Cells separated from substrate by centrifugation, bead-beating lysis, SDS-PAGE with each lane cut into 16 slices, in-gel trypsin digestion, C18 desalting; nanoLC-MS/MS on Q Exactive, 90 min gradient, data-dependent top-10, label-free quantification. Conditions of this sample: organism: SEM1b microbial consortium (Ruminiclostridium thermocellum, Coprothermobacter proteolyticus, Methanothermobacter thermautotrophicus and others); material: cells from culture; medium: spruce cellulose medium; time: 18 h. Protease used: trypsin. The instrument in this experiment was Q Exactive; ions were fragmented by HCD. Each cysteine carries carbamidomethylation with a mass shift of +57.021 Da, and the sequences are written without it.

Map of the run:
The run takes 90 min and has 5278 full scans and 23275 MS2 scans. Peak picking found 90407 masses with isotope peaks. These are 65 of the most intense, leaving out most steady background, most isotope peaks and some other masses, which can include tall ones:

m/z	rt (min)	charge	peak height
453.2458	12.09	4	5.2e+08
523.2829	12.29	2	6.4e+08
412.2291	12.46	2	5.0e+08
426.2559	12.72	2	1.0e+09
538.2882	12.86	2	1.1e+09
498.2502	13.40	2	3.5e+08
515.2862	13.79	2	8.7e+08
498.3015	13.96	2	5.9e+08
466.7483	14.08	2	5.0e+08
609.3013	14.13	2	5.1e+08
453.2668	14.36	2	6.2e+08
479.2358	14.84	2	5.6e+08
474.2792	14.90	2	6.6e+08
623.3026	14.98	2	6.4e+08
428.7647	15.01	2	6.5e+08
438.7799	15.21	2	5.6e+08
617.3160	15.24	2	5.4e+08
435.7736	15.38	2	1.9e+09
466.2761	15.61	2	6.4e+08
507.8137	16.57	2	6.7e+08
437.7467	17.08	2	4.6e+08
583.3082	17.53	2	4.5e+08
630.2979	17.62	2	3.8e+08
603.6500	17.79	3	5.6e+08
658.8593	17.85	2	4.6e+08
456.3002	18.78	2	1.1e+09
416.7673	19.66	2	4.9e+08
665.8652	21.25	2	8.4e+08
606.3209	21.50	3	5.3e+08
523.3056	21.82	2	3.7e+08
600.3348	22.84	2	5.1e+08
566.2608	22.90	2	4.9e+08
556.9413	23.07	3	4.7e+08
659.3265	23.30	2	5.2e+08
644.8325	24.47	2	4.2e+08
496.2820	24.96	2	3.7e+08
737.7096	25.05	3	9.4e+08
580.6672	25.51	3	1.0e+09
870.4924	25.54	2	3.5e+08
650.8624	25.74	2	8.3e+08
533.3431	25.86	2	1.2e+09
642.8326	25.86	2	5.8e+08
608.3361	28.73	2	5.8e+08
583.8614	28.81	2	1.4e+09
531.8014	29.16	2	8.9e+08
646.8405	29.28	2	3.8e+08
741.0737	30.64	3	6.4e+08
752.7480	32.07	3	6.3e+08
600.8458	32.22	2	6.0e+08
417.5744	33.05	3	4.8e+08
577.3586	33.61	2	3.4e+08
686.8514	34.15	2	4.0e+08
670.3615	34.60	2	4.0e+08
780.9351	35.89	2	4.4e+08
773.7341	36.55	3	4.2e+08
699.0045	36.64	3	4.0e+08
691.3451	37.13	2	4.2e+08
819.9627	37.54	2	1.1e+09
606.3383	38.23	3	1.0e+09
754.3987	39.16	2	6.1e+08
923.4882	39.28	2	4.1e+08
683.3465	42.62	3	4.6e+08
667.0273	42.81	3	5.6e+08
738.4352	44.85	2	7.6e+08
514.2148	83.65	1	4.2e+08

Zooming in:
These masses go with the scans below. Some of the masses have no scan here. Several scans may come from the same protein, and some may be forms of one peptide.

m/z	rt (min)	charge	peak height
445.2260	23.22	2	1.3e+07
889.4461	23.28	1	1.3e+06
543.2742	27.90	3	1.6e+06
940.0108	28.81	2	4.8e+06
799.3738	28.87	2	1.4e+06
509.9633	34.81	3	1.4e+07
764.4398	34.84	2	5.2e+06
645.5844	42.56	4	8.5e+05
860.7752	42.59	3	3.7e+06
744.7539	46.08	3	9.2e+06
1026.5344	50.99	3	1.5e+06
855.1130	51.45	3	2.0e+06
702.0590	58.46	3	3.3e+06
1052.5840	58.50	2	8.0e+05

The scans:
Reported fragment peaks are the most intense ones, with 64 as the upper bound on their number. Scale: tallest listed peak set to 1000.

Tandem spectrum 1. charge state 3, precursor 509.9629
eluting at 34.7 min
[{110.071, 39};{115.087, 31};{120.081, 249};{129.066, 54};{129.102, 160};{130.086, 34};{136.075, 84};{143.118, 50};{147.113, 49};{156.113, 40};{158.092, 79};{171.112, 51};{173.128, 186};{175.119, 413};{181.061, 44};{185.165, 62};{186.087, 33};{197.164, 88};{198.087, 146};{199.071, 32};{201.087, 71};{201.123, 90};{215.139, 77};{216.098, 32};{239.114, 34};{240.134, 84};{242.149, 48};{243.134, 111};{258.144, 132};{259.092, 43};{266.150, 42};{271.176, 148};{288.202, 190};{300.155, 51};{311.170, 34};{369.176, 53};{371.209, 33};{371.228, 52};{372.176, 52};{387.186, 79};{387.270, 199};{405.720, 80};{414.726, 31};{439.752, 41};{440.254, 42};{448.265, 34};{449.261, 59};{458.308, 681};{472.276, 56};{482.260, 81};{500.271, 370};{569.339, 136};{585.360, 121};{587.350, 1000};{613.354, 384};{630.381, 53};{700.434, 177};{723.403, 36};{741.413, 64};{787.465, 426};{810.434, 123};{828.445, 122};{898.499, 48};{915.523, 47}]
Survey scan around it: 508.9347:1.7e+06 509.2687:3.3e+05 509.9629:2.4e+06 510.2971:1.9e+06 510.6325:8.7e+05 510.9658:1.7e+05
Plausible peptides:
1. KEELIQSLEAVLR (very strong)
Source protein: Beta sliding clamp (dnaN, B5Y6P1, Coprothermobacter proteolyticus)
Assigned peaks: 143.12 [int AV-CO], 158.09 [y1-NH3], 171.11 [int AV], 173.13 [int SL-CO], 175.12 [y1], 198.09 [int QS-H2O], 201.09 [int EA], 201.12 [int SL], 215.14 [int EL-CO], 216.10 [int QS], 240.13 [b2-H2O], 242.15 [int IQ], 243.13 [int EL], 258.14 [b2], 259.09 [int EE], 271.18 [y2-NH3], 288.20 [y2], 300.16 [int EAV], 369.18 [b3-H2O], 371.21 [b6 2+], 372.18 [int EEL], 387.19 [b3], 387.27 [y3], 405.72 [b7-H2O 2+], 414.73 [b7 2+], 449.26 [y8-H2O 2+], 458.31 [y4], 472.28 [a4], 482.26 [b4-H2O], 500.27 [b4], 569.34 [y5-H2O], 585.36 [a5], 587.35 [y5], 613.35 [b5], 700.43 [y6], 723.40 [b6-H2O], 741.41 [b6], 787.47 [y7], 810.43 [b7-H2O], 828.45 [b7], 898.50 [y8-NH3], 915.52 [y8]

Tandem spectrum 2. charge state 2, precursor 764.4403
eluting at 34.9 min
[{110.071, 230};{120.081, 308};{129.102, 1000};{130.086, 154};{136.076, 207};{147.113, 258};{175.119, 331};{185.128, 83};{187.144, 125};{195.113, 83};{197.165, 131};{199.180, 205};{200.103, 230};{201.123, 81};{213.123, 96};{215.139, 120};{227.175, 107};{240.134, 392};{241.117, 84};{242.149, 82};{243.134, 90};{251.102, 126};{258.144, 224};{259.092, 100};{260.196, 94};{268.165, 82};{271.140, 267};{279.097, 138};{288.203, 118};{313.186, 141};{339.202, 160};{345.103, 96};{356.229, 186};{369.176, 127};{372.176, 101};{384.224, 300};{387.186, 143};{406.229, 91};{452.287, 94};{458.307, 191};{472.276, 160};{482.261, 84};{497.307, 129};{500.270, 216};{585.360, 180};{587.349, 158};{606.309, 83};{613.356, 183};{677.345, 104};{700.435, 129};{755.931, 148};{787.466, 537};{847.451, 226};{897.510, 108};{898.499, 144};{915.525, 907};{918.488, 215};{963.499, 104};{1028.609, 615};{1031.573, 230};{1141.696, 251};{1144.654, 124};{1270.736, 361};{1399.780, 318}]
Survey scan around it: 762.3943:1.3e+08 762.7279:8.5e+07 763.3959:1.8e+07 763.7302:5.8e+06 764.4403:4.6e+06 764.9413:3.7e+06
Same neutral mass as scan 1, in a different charge state and at about the same time. The peaks in common include scan 1's b5, y1, y2, y4, y5, y6, y7 and y8.
Plausible peptides:
1. KEELIQSLEAVLR (very strong)
Source protein: Beta sliding clamp (dnaN, B5Y6P1, Coprothermobacter proteolyticus)
Assigned peaks: 175.12 [y1], 199.18 [int LI-CO], 201.12 [int SL], 215.14 [int EL-CO], 227.18 [int LI], 240.13 [b2-H2O], 241.12 [b2-NH3], 242.15 [int IQ], 243.13 [int EL], 258.14 [b2], 259.09 [int EE], 288.20 [y2], 369.18 [b3-H2O], 372.18 [int EEL], 387.19 [b3], 458.31 [y4], 472.28 [a4], 482.26 [b4-H2O], 500.27 [b4], 585.36 [a5], 587.35 [y5], 613.36 [b5], 700.44 [y6], 755.93 [p-NH3 2+], 787.47 [y7], 897.51 [y8-H2O], 898.50 [y8-NH3], 915.53 [y8], 1028.61 [y9], 1141.70 [y10], 1270.74 [y11], 1399.78 [y12]

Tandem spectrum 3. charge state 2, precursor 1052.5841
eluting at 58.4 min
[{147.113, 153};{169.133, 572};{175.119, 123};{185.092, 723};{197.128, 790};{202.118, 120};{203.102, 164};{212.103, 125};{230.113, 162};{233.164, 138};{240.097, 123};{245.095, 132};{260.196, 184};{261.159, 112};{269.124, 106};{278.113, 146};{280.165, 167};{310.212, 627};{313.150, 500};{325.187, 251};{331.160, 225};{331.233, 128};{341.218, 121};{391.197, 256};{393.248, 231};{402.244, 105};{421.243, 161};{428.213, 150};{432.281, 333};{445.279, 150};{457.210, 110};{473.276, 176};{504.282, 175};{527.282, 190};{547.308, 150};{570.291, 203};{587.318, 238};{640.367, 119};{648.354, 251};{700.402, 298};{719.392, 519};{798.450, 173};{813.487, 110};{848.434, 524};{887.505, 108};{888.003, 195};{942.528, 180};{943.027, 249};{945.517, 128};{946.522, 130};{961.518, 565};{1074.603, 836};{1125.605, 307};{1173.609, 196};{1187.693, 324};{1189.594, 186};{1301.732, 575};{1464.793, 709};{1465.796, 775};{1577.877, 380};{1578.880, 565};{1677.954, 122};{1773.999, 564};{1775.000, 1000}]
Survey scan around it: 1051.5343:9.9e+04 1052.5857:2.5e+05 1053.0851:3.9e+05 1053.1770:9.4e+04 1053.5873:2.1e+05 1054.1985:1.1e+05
Plausible peptides:
1. TTQPVLYNILLEATDTALK (very strong)
Source protein: Beta sliding clamp (dnaN, B5Y6P1, Coprothermobacter proteolyticus)
Assigned peaks: 147.11 [y1], 169.13 [int PV-CO], 185.09 [b2-H2O], 197.13 [int PV], 202.12 [int TQ-CO], 203.10 [b2], 212.10 [int TQ-H2O], 230.11 [int TQ], 260.20 [y2], 278.11 [int YN], 310.21 [int PVL], 313.15 [b3-H2O], 325.19 [int QPV], 331.16 [b3], 331.23 [y3], 341.22 [int NIL], 391.20 [int LYN], 428.21 [b4], 432.28 [y4], 473.28 [int PVLY], 504.28 [int LYNI], 527.28 [b5], 547.31 [y5], 587.32 [int PVLYN], 640.37 [b6], 648.35 [y6], 700.40 [int PVLYNI], 719.39 [y7], 848.43 [y8], 887.51 [y16 2+], 888.00 [y16 2+ isotope], 942.53 [y17-H2O 2+], 943.03 [y17-H2O 2+ isotope], 961.52 [y9], 1074.60 [y10], 1187.69 [y11], 1301.73 [y12], 1464.79 [y13], 1465.80 [y13 isotope], 1577.88 [y14], 1578.88 [y14 isotope], 1774.00 [y16], 1775.00 [y16 isotope]

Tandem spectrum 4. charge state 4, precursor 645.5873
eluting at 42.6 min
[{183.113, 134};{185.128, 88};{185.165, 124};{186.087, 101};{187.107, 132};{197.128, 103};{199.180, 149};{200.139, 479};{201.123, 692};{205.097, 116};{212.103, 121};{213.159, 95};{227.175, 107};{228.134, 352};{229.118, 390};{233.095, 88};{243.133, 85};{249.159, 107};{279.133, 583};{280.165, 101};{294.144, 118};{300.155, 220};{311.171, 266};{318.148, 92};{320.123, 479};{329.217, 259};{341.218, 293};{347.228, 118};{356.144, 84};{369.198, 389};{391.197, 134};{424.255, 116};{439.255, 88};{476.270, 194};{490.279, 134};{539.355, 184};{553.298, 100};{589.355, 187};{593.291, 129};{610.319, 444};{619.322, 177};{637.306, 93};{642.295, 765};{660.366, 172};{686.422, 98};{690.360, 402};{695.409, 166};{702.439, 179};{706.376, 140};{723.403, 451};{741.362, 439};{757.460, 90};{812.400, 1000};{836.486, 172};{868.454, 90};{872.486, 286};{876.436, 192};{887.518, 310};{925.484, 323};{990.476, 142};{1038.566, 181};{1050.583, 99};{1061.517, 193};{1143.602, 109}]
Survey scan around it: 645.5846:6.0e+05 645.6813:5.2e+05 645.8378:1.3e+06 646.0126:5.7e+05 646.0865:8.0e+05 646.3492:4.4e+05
Plausible peptides:
1. NPVLEGILLDGSEGM[+15.9949]LIAVGTDGHR (strong)
Source protein: Beta sliding clamp (dnaN, B5Y6P1, Coprothermobacter proteolyticus)
Assigned peaks: 212.10 [b2], 228.13 [int AVG], 294.14 [b3-NH3], 300.16 [int LEG], 311.17 [b3], 318.15 [int GM[+15.9949]L], 341.22 [int IAVG], 369.20 [y3], 424.26 [b4], 439.26 [int PVLE], 553.30 [b5], 593.29 [b6-NH3], 610.32 [b6], 642.30 [y6], 695.41 [a7], 706.38 [b7-NH3], 723.40 [b7], 741.36 [y7], 812.40 [y8], 836.49 [b8], 925.48 [y9], 1038.57 [y10]

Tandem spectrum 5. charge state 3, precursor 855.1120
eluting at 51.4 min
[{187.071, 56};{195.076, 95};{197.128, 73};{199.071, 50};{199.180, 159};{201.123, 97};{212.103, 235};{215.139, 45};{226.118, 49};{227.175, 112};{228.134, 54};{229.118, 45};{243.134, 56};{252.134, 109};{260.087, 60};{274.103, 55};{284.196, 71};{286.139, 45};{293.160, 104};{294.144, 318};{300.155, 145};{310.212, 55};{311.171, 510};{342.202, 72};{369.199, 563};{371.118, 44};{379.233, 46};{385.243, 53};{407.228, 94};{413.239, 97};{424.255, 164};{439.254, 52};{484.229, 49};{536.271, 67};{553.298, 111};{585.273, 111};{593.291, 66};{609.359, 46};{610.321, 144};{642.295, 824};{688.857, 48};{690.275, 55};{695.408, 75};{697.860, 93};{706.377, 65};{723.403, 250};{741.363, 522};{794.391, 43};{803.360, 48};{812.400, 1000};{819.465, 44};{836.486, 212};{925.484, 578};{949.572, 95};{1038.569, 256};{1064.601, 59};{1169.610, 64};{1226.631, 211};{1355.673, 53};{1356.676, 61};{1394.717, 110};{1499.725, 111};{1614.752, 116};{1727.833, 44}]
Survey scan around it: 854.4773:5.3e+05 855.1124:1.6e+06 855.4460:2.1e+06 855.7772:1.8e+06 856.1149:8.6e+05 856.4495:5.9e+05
Against scan 4, this peptide measures about 16.01 Da lighter. The peaks in common include that scan's b7, b8, y3, y6, y7, y8, y9 and y10.
Plausible peptides:
1. NPVLEGILLDGSEGMLIAVGTDGHR (very strong)
Source protein: Beta sliding clamp (dnaN, B5Y6P1, Coprothermobacter proteolyticus)
Assigned peaks: 187.07 [int EG], 195.08 [b2-NH3], 197.13 [int PV], 199.18 [int IL-CO], 201.12 [int LD-CO], 212.10 [b2], 215.14 [int LE-CO], 227.18 [int IL], 228.13 [int AVG], 229.12 [int LD], 243.13 [int LE], 260.09 [int DGS], 274.10 [int GSE], 284.20 [int GIL], 286.14 [int LDG], 293.16 [b3-H2O], 294.14 [b3-NH3], 300.16 [int LEG], 310.21 [int PVL], 311.17 [b3], 342.20 [int VLE], 369.20 [y3], 407.23 [b4-NH3], 413.24 [int LEGI], 424.26 [b4], 439.25 [int PVLE], 484.23 [y4], 536.27 [b5-NH3], 553.30 [b5], 585.27 [y5], 593.29 [b6-NH3], 609.36 [int PVLEGI], 610.32 [b6], 642.30 [y6], 695.41 [a7], 706.38 [b7-NH3], 723.40 [b7], 741.36 [y7], 794.39 [y8-H2O], 812.40 [y8], 819.47 [b8-NH3], 836.49 [b8], 925.48 [y9], 949.57 [b9], 1038.57 [y10], 1064.60 [b10], 1169.61 [y11], 1226.63 [y12], 1355.67 [y13], 1356.68 [y13 isotope], 1394.72 [b14], 1499.73 [y15], 1614.75 [y16], 1727.83 [y17]

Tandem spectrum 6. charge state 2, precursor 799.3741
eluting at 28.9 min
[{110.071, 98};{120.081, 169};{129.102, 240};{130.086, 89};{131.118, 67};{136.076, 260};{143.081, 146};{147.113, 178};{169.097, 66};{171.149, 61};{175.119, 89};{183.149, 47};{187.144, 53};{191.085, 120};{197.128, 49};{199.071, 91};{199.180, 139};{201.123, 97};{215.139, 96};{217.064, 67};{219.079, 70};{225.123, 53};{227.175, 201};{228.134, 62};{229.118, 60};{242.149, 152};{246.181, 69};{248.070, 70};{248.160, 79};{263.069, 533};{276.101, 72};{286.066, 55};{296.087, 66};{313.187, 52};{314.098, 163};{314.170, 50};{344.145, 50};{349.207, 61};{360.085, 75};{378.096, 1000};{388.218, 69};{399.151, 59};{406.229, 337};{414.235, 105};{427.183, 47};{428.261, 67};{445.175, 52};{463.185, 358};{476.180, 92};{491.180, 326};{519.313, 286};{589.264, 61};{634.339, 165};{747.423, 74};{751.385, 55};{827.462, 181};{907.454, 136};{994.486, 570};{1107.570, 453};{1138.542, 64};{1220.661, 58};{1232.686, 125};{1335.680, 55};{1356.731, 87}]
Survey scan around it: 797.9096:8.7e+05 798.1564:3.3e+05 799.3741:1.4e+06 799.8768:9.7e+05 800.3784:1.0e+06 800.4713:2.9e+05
Plausible peptides:
1. M[+15.9949]DDIISCIDIGTTK (very strong)
Source protein: Cell division protein FtsA (ftsA, A3DCK3, Acetivibrio thermocellus)
Assigned peaks: 129.10 [y1-H2O], 130.09 [y1-NH3], 147.11 [y1], 199.07 [b2-CH4SO], 199.18 [int II-CO], 201.12 [int IS], 227.18 [int II], 229.12 [int DI], 248.07 [int SC], 248.16 [y2], 263.07 [b2], 314.10 [b3-CH4SO], 344.15 [int DDI], 349.21 [y3], 360.09 [b3-H2O], 378.10 [b3], 388.22 [y4-H2O], 406.23 [y4], 427.18 [b4-CH4SO], 463.19 [a4], 476.18 [int SCID], 491.18 [b4], 519.31 [y5], 634.34 [y6], 747.42 [y7], 907.45 [y8], 994.49 [y9], 1107.57 [y10], 1220.66 [y11], 1335.68 [y12]

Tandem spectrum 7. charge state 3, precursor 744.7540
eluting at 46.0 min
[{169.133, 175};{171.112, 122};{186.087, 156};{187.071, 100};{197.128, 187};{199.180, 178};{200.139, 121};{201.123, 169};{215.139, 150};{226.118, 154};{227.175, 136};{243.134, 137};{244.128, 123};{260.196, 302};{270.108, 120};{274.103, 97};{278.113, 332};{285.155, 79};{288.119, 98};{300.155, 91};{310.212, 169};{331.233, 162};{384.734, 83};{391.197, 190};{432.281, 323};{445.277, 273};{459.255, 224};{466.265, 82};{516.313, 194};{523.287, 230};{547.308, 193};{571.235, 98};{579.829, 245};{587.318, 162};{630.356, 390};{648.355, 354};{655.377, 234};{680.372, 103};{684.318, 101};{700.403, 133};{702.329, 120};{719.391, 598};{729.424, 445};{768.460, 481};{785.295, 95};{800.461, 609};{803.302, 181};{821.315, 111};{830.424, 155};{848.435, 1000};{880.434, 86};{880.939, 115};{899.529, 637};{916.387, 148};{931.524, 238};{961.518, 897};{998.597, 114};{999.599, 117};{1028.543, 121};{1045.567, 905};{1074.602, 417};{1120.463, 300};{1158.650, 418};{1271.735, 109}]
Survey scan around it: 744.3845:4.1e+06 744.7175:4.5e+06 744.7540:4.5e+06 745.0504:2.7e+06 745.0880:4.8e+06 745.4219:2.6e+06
Compared with scan 3, this peptide measures about 128.09 Da heavier. Shared peaks include scan 3's y3, y4, y5, y6, y7, y8, y9 and y10. Shifted by that mass: scan 3's b3 to 459.26 (b4 here), b5 to 655.38 (b6 here), b6 to 768.46 (b7 here).
Plausible peptides:
1. KTTQPVLYNILLEATDTALK (very strong)
Source protein: Beta sliding clamp (dnaN, B5Y6P1, Coprothermobacter proteolyticus)
Assigned peaks: 169.13 [int PV-CO], 197.13 [int PV], 199.18 [int IL-CO], 215.14 [int LE-CO], 226.12 [int QP], 227.18 [int IL], 243.13 [int LE], 260.20 [y2], 270.11 [int ATD-H2O], 278.11 [int YN], 288.12 [int ATD], 310.21 [int PVL], 331.23 [y3], 384.73 [b7 2+], 391.20 [int LYN], 432.28 [y4], 459.26 [b4], 466.27 [b8 2+], 523.29 [b9 2+], 547.31 [y5], 579.83 [b10 2+], 587.32 [int PVLYN], 648.36 [y6], 655.38 [b6], 700.40 [int PVLYNI], 719.39 [y7], 768.46 [b7], 830.42 [y8-H2O], 848.44 [y8], 931.52 [b8], 961.52 [y9], 1028.54 [b9-NH3], 1045.57 [b9], 1074.60 [y10], 1158.65 [b10], 1271.74 [b11]
Likely co-fragmented peptide: SGETEDTTIADLVVAVNAGQIK (3+), giving 274.10 [b3], 445.28 [y4], 516.31 [y5], 630.36 [y6], 729.42 [y7], 800.46 [y8], 821.32 [b8], 899.53 [y9], 998.60 [y10], 1120.46 [b11]

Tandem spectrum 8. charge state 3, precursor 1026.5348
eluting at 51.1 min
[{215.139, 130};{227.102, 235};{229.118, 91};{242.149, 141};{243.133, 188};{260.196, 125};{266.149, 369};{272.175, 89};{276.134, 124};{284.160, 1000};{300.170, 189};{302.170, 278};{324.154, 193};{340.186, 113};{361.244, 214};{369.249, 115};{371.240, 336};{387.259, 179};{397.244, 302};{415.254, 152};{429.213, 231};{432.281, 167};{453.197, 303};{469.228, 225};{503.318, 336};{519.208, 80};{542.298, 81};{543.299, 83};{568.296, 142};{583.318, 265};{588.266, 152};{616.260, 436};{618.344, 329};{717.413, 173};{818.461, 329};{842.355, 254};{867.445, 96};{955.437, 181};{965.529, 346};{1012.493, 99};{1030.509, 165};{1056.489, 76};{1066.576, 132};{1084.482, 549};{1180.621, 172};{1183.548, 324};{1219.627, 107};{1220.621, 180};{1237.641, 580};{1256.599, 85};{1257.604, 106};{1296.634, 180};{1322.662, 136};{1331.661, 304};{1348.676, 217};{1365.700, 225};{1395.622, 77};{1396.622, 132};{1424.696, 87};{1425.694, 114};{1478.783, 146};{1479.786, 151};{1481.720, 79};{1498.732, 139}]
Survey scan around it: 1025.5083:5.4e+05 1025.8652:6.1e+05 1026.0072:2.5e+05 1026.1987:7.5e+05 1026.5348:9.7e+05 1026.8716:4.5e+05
Plausible peptides:
1. LSTLPPEEYPELEVLQGNTFTVDAATLK at M+2 (very strong)
Source protein: Beta sliding clamp (dnaN, B5Y6P1, Coprothermobacter proteolyticus)
Assigned peaks: 215.14 [int TL], 227.10 [int PE], 229.12 [int EV], 242.15 [int LQ], 243.13 [int EL], 260.20 [y2], 284.16 [b3-H2O], 302.17 [b3], 324.15 [int PPE], 340.19 [int PEL], 361.24 [y3], 387.26 [a4], 397.24 [b4-H2O], 415.25 [b4], 432.28 [y4], 453.20 [int PPEE], 469.23 [int PELE], 503.32 [y5], 519.21 [int PEEY], 568.30 [int PELEV], 616.26 [int PPEEY], 618.34 [y6], 717.41 [y7], 818.46 [y8], 867.45 [b8], 965.53 [y9], 1012.49 [b9-H2O], 1030.51 [b9], 1066.58 [y10], 1180.62 [y11], 1219.63 [y12-H2O], 1220.62 [y12-NH3], 1237.64 [y12], 1256.60 [b11], 1257.60 [b11 isotope], 1322.66 [y24-NH3 2+], 1348.68 [y13-NH3], 1365.70 [y13], 1478.78 [y14], 1479.79 [y14 isotope], 1498.73 [b13]

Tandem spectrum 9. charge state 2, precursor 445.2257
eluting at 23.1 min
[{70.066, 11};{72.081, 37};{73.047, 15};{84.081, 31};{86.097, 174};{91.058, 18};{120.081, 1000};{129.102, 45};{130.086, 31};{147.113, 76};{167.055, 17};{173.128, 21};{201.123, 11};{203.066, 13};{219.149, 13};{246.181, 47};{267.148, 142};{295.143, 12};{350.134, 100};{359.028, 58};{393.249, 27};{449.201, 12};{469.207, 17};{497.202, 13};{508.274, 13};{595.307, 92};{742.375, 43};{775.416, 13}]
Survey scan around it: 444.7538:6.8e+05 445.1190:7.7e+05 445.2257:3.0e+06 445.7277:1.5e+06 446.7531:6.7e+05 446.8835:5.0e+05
Plausible peptides:
1. FFSDFVK (very strong)
Source protein: Beta sliding clamp (dnaN, B5Y6P1, Coprothermobacter proteolyticus)
Assigned peaks: 72.08 [immonium V], 84.08 [immonium K-NH3], 120.08 [immonium F], 129.10 [y1-H2O], 130.09 [y1-NH3], 147.11 [y1], 203.07 [int SD], 246.18 [y2], 267.15 [a2], 295.14 [b2], 350.13 [int FSD], 393.25 [y3], 449.20 [int SDFV], 469.21 [a4], 497.20 [b4], 508.27 [y4], 595.31 [y5], 742.38 [y6]

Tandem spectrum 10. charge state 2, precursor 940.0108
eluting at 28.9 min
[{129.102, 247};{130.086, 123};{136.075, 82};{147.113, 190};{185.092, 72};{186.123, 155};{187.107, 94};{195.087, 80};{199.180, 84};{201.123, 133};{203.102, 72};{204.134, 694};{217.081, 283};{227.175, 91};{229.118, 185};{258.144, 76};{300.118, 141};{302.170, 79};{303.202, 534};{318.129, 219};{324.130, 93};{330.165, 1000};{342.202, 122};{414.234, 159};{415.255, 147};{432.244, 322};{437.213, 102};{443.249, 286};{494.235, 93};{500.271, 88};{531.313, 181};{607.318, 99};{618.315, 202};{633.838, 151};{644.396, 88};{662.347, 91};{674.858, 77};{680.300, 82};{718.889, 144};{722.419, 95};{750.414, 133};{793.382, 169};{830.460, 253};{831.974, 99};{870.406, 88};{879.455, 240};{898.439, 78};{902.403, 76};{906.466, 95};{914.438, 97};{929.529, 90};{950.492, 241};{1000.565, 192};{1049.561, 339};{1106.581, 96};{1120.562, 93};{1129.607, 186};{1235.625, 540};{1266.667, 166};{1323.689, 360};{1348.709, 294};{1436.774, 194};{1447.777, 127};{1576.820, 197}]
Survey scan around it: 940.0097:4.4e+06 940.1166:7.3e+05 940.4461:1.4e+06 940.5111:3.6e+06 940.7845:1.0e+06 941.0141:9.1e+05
Plausible peptides: none found

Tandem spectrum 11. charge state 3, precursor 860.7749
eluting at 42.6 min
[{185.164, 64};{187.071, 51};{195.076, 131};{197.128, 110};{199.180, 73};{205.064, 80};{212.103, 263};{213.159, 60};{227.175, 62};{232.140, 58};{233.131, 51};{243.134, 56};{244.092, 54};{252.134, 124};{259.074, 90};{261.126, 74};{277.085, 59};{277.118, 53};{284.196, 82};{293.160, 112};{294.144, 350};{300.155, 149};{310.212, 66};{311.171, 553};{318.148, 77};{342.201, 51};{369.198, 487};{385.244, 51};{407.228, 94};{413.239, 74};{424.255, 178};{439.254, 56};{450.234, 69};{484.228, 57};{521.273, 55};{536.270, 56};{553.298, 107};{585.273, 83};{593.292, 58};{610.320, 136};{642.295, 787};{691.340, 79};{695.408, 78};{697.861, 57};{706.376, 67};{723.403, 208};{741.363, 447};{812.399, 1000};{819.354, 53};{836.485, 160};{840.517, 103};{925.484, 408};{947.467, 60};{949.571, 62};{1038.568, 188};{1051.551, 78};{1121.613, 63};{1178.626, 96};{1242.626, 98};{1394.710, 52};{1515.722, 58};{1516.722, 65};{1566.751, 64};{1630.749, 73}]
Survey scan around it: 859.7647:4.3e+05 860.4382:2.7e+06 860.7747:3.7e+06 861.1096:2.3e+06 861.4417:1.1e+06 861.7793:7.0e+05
Plausible peptides:
1. NPVLEGILLDGSEGM[+15.9949]LIAVGTDGHR at M+1 (very strong)
Source protein: Beta sliding clamp (dnaN, B5Y6P1, Coprothermobacter proteolyticus)
Assigned peaks: 185.16 [int VL-CO], 187.07 [int EG], 195.08 [b2-NH3], 197.13 [int PV], 199.18 [int IL-CO], 205.06 [int GM[+15.9949]], 212.10 [b2], 213.16 [int VL], 227.18 [int IL], 233.13 [int M[+15.9949]L-CO], 243.13 [int LE], 261.13 [int M[+15.9949]L], 284.20 [int GIL], 293.16 [b3-H2O], 294.14 [b3-NH3], 300.16 [int LEG], 310.21 [int PVL], 311.17 [b3], 318.15 [int GM[+15.9949]L], 342.20 [int VLE], 369.20 [y3], 407.23 [b4-NH3], 413.24 [int LEGI], 424.26 [b4], 439.25 [int PVLE], 484.23 [y4], 536.27 [b5-NH3], 553.30 [b5], 585.27 [y5], 593.29 [b6-NH3], 610.32 [b6], 642.30 [y6], 695.41 [a7], 706.38 [b7-NH3], 723.40 [b7], 741.36 [y7], 812.40 [y8], 836.49 [b8], 925.48 [y9], 949.57 [b9], 1038.57 [y10], 1121.61 [b11], 1178.63 [y12-CH4SO], 1242.63 [y12], 1394.71 [b14], 1515.72 [y15], 1516.72 [y15 isotope], 1566.75 [y16-CH4SO], 1630.75 [y16]

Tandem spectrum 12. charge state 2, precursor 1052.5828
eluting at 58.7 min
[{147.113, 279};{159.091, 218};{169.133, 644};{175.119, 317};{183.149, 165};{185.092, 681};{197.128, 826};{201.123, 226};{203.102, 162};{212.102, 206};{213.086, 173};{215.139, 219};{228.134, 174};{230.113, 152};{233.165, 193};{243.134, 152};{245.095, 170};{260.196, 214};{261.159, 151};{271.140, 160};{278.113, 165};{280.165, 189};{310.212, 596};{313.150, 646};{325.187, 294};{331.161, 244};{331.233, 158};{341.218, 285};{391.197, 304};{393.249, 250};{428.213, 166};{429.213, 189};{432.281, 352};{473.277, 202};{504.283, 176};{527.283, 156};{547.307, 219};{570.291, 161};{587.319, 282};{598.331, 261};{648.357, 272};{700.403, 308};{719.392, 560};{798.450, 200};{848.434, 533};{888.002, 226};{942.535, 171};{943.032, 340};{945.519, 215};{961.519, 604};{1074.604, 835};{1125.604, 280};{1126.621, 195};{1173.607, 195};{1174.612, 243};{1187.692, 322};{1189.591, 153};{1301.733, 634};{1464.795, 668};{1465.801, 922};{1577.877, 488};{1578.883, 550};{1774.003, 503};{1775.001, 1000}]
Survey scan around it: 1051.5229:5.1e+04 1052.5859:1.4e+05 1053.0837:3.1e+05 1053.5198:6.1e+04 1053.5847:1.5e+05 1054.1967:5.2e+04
Same precursor as scan 3 and at about the same time. Recurring here: that scan's y8, y9, y10, y11, y12, y13, y14 and y16.
Plausible peptides:
1. TTQPVLYNILLEATDTALK (very strong)
Source protein: Beta sliding clamp (dnaN, B5Y6P1, Coprothermobacter proteolyticus)
Assigned peaks: 147.11 [y1], 169.13 [int PV-CO], 185.09 [b2-H2O], 197.13 [int PV], 203.10 [b2], 212.10 [int TQ-H2O], 215.14 [int LE-CO], 228.13 [int NI], 230.11 [int TQ], 243.13 [int LE], 260.20 [y2], 278.11 [int YN], 310.21 [int PVL], 313.15 [b3-H2O], 325.19 [int QPV], 331.16 [b3], 331.23 [y3], 341.22 [int NIL], 391.20 [int LYN], 428.21 [b4], 432.28 [y4], 473.28 [int PVLY], 504.28 [int LYNI], 527.28 [b5], 547.31 [y5], 587.32 [int PVLYN], 648.36 [y6], 700.40 [int PVLYNI], 719.39 [y7], 848.43 [y8], 942.54 [y17-H2O 2+], 943.03 [y17-H2O 2+ isotope], 961.52 [y9], 1074.60 [y10], 1126.62 [b10-NH3], 1187.69 [y11], 1301.73 [y12], 1464.80 [y13], 1465.80 [y13 isotope], 1577.88 [y14], 1578.88 [y14 isotope], 1774.00 [y16], 1775.00 [y16 isotope]

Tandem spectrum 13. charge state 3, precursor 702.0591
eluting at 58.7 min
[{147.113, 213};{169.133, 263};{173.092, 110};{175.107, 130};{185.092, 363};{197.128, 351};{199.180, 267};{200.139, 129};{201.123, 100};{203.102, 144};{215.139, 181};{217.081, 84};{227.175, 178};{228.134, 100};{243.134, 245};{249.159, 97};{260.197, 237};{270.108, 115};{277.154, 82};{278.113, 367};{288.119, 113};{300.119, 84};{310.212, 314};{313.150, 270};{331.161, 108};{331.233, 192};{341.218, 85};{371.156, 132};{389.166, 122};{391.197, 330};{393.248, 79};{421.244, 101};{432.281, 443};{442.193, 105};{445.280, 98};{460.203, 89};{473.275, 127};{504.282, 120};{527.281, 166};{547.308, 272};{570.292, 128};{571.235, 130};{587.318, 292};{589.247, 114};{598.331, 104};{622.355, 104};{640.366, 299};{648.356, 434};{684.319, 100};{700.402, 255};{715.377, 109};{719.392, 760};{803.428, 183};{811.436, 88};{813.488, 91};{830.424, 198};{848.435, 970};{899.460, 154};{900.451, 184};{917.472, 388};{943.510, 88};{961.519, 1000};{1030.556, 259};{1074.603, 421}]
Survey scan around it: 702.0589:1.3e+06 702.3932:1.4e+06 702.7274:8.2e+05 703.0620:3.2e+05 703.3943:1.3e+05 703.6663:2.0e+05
The same neutral mass as scan 3, at another charge and at about the same time. Recurring here: that scan's y3, y4, y5, y6, y7, y8, y9 and y10.
Plausible peptides:
1. TTQPVLYNILLEATDTALK (very strong)
Source protein: Beta sliding clamp (dnaN, B5Y6P1, Coprothermobacter proteolyticus)
Assigned peaks: 147.11 [y1], 169.13 [int PV-CO], 173.09 [int AT], 175.11 [a2], 185.09 [b2-H2O], 197.13 [int PV], 199.18 [int IL-CO], 200.14 [int NI-CO], 203.10 [b2], 215.14 [int LE-CO], 217.08 [int TD], 227.18 [int IL], 228.13 [int NI], 243.13 [int LE], 249.16 [int LY-CO], 260.20 [y2], 270.11 [int ATD-H2O], 277.15 [int LY], 278.11 [int YN], 288.12 [int ATD], 310.21 [int PVL], 313.15 [b3-H2O], 331.16 [b3], 331.23 [y3], 341.22 [int NIL], 389.17 [int ATDT], 391.20 [int LYN], 432.28 [y4], 473.28 [int PVLY], 504.28 [int LYNI], 527.28 [b5], 547.31 [y5], 587.32 [int PVLYN], 622.36 [b6-H2O], 640.37 [b6], 648.36 [y6], 700.40 [int PVLYNI], 719.39 [y7], 803.43 [b7], 830.42 [y8-H2O], 848.44 [y8], 899.46 [b8-H2O], 900.45 [b8-NH3], 917.47 [b8], 943.51 [y9-H2O], 961.52 [y9], 1030.56 [b9], 1074.60 [y10]

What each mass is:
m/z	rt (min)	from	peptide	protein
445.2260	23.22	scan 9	FFSDFVK	dnaN
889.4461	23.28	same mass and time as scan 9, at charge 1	FFSDFVK	dnaN
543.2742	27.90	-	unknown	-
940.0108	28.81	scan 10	unknown	-
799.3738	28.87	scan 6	M[+15.9949]DDIISCIDIGTTK	ftsA
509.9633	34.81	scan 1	KEELIQSLEAVLR	dnaN
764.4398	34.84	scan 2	KEELIQSLEAVLR	dnaN
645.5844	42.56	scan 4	NPVLEGILLDGSEGM[+15.9949]LIAVGTDGHR	dnaN
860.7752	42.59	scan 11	NPVLEGILLDGSEGM[+15.9949]LIAVGTDGHR at M+1	dnaN
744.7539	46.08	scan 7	KTTQPVLYNILLEATDTALK	dnaN
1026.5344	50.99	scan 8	LSTLPPEEYPELEVLQGNTFTVDAATLK at M+2	dnaN
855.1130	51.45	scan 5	NPVLEGILLDGSEGMLIAVGTDGHR	dnaN
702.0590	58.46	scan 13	TTQPVLYNILLEATDTALK	dnaN
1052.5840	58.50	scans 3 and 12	TTQPVLYNILLEATDTALK	dnaN

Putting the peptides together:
- Scans 1, 2, 3, 4, 5, 7, 8, 9, 11, 12 and 13: 6 peptides of Beta sliding clamp (dnaN, B5Y6P1, Coprothermobacter proteolyticus). These scans cover residues 7-19, 24-43, 73-79, 106-133 and 150-174 of its 361 residues.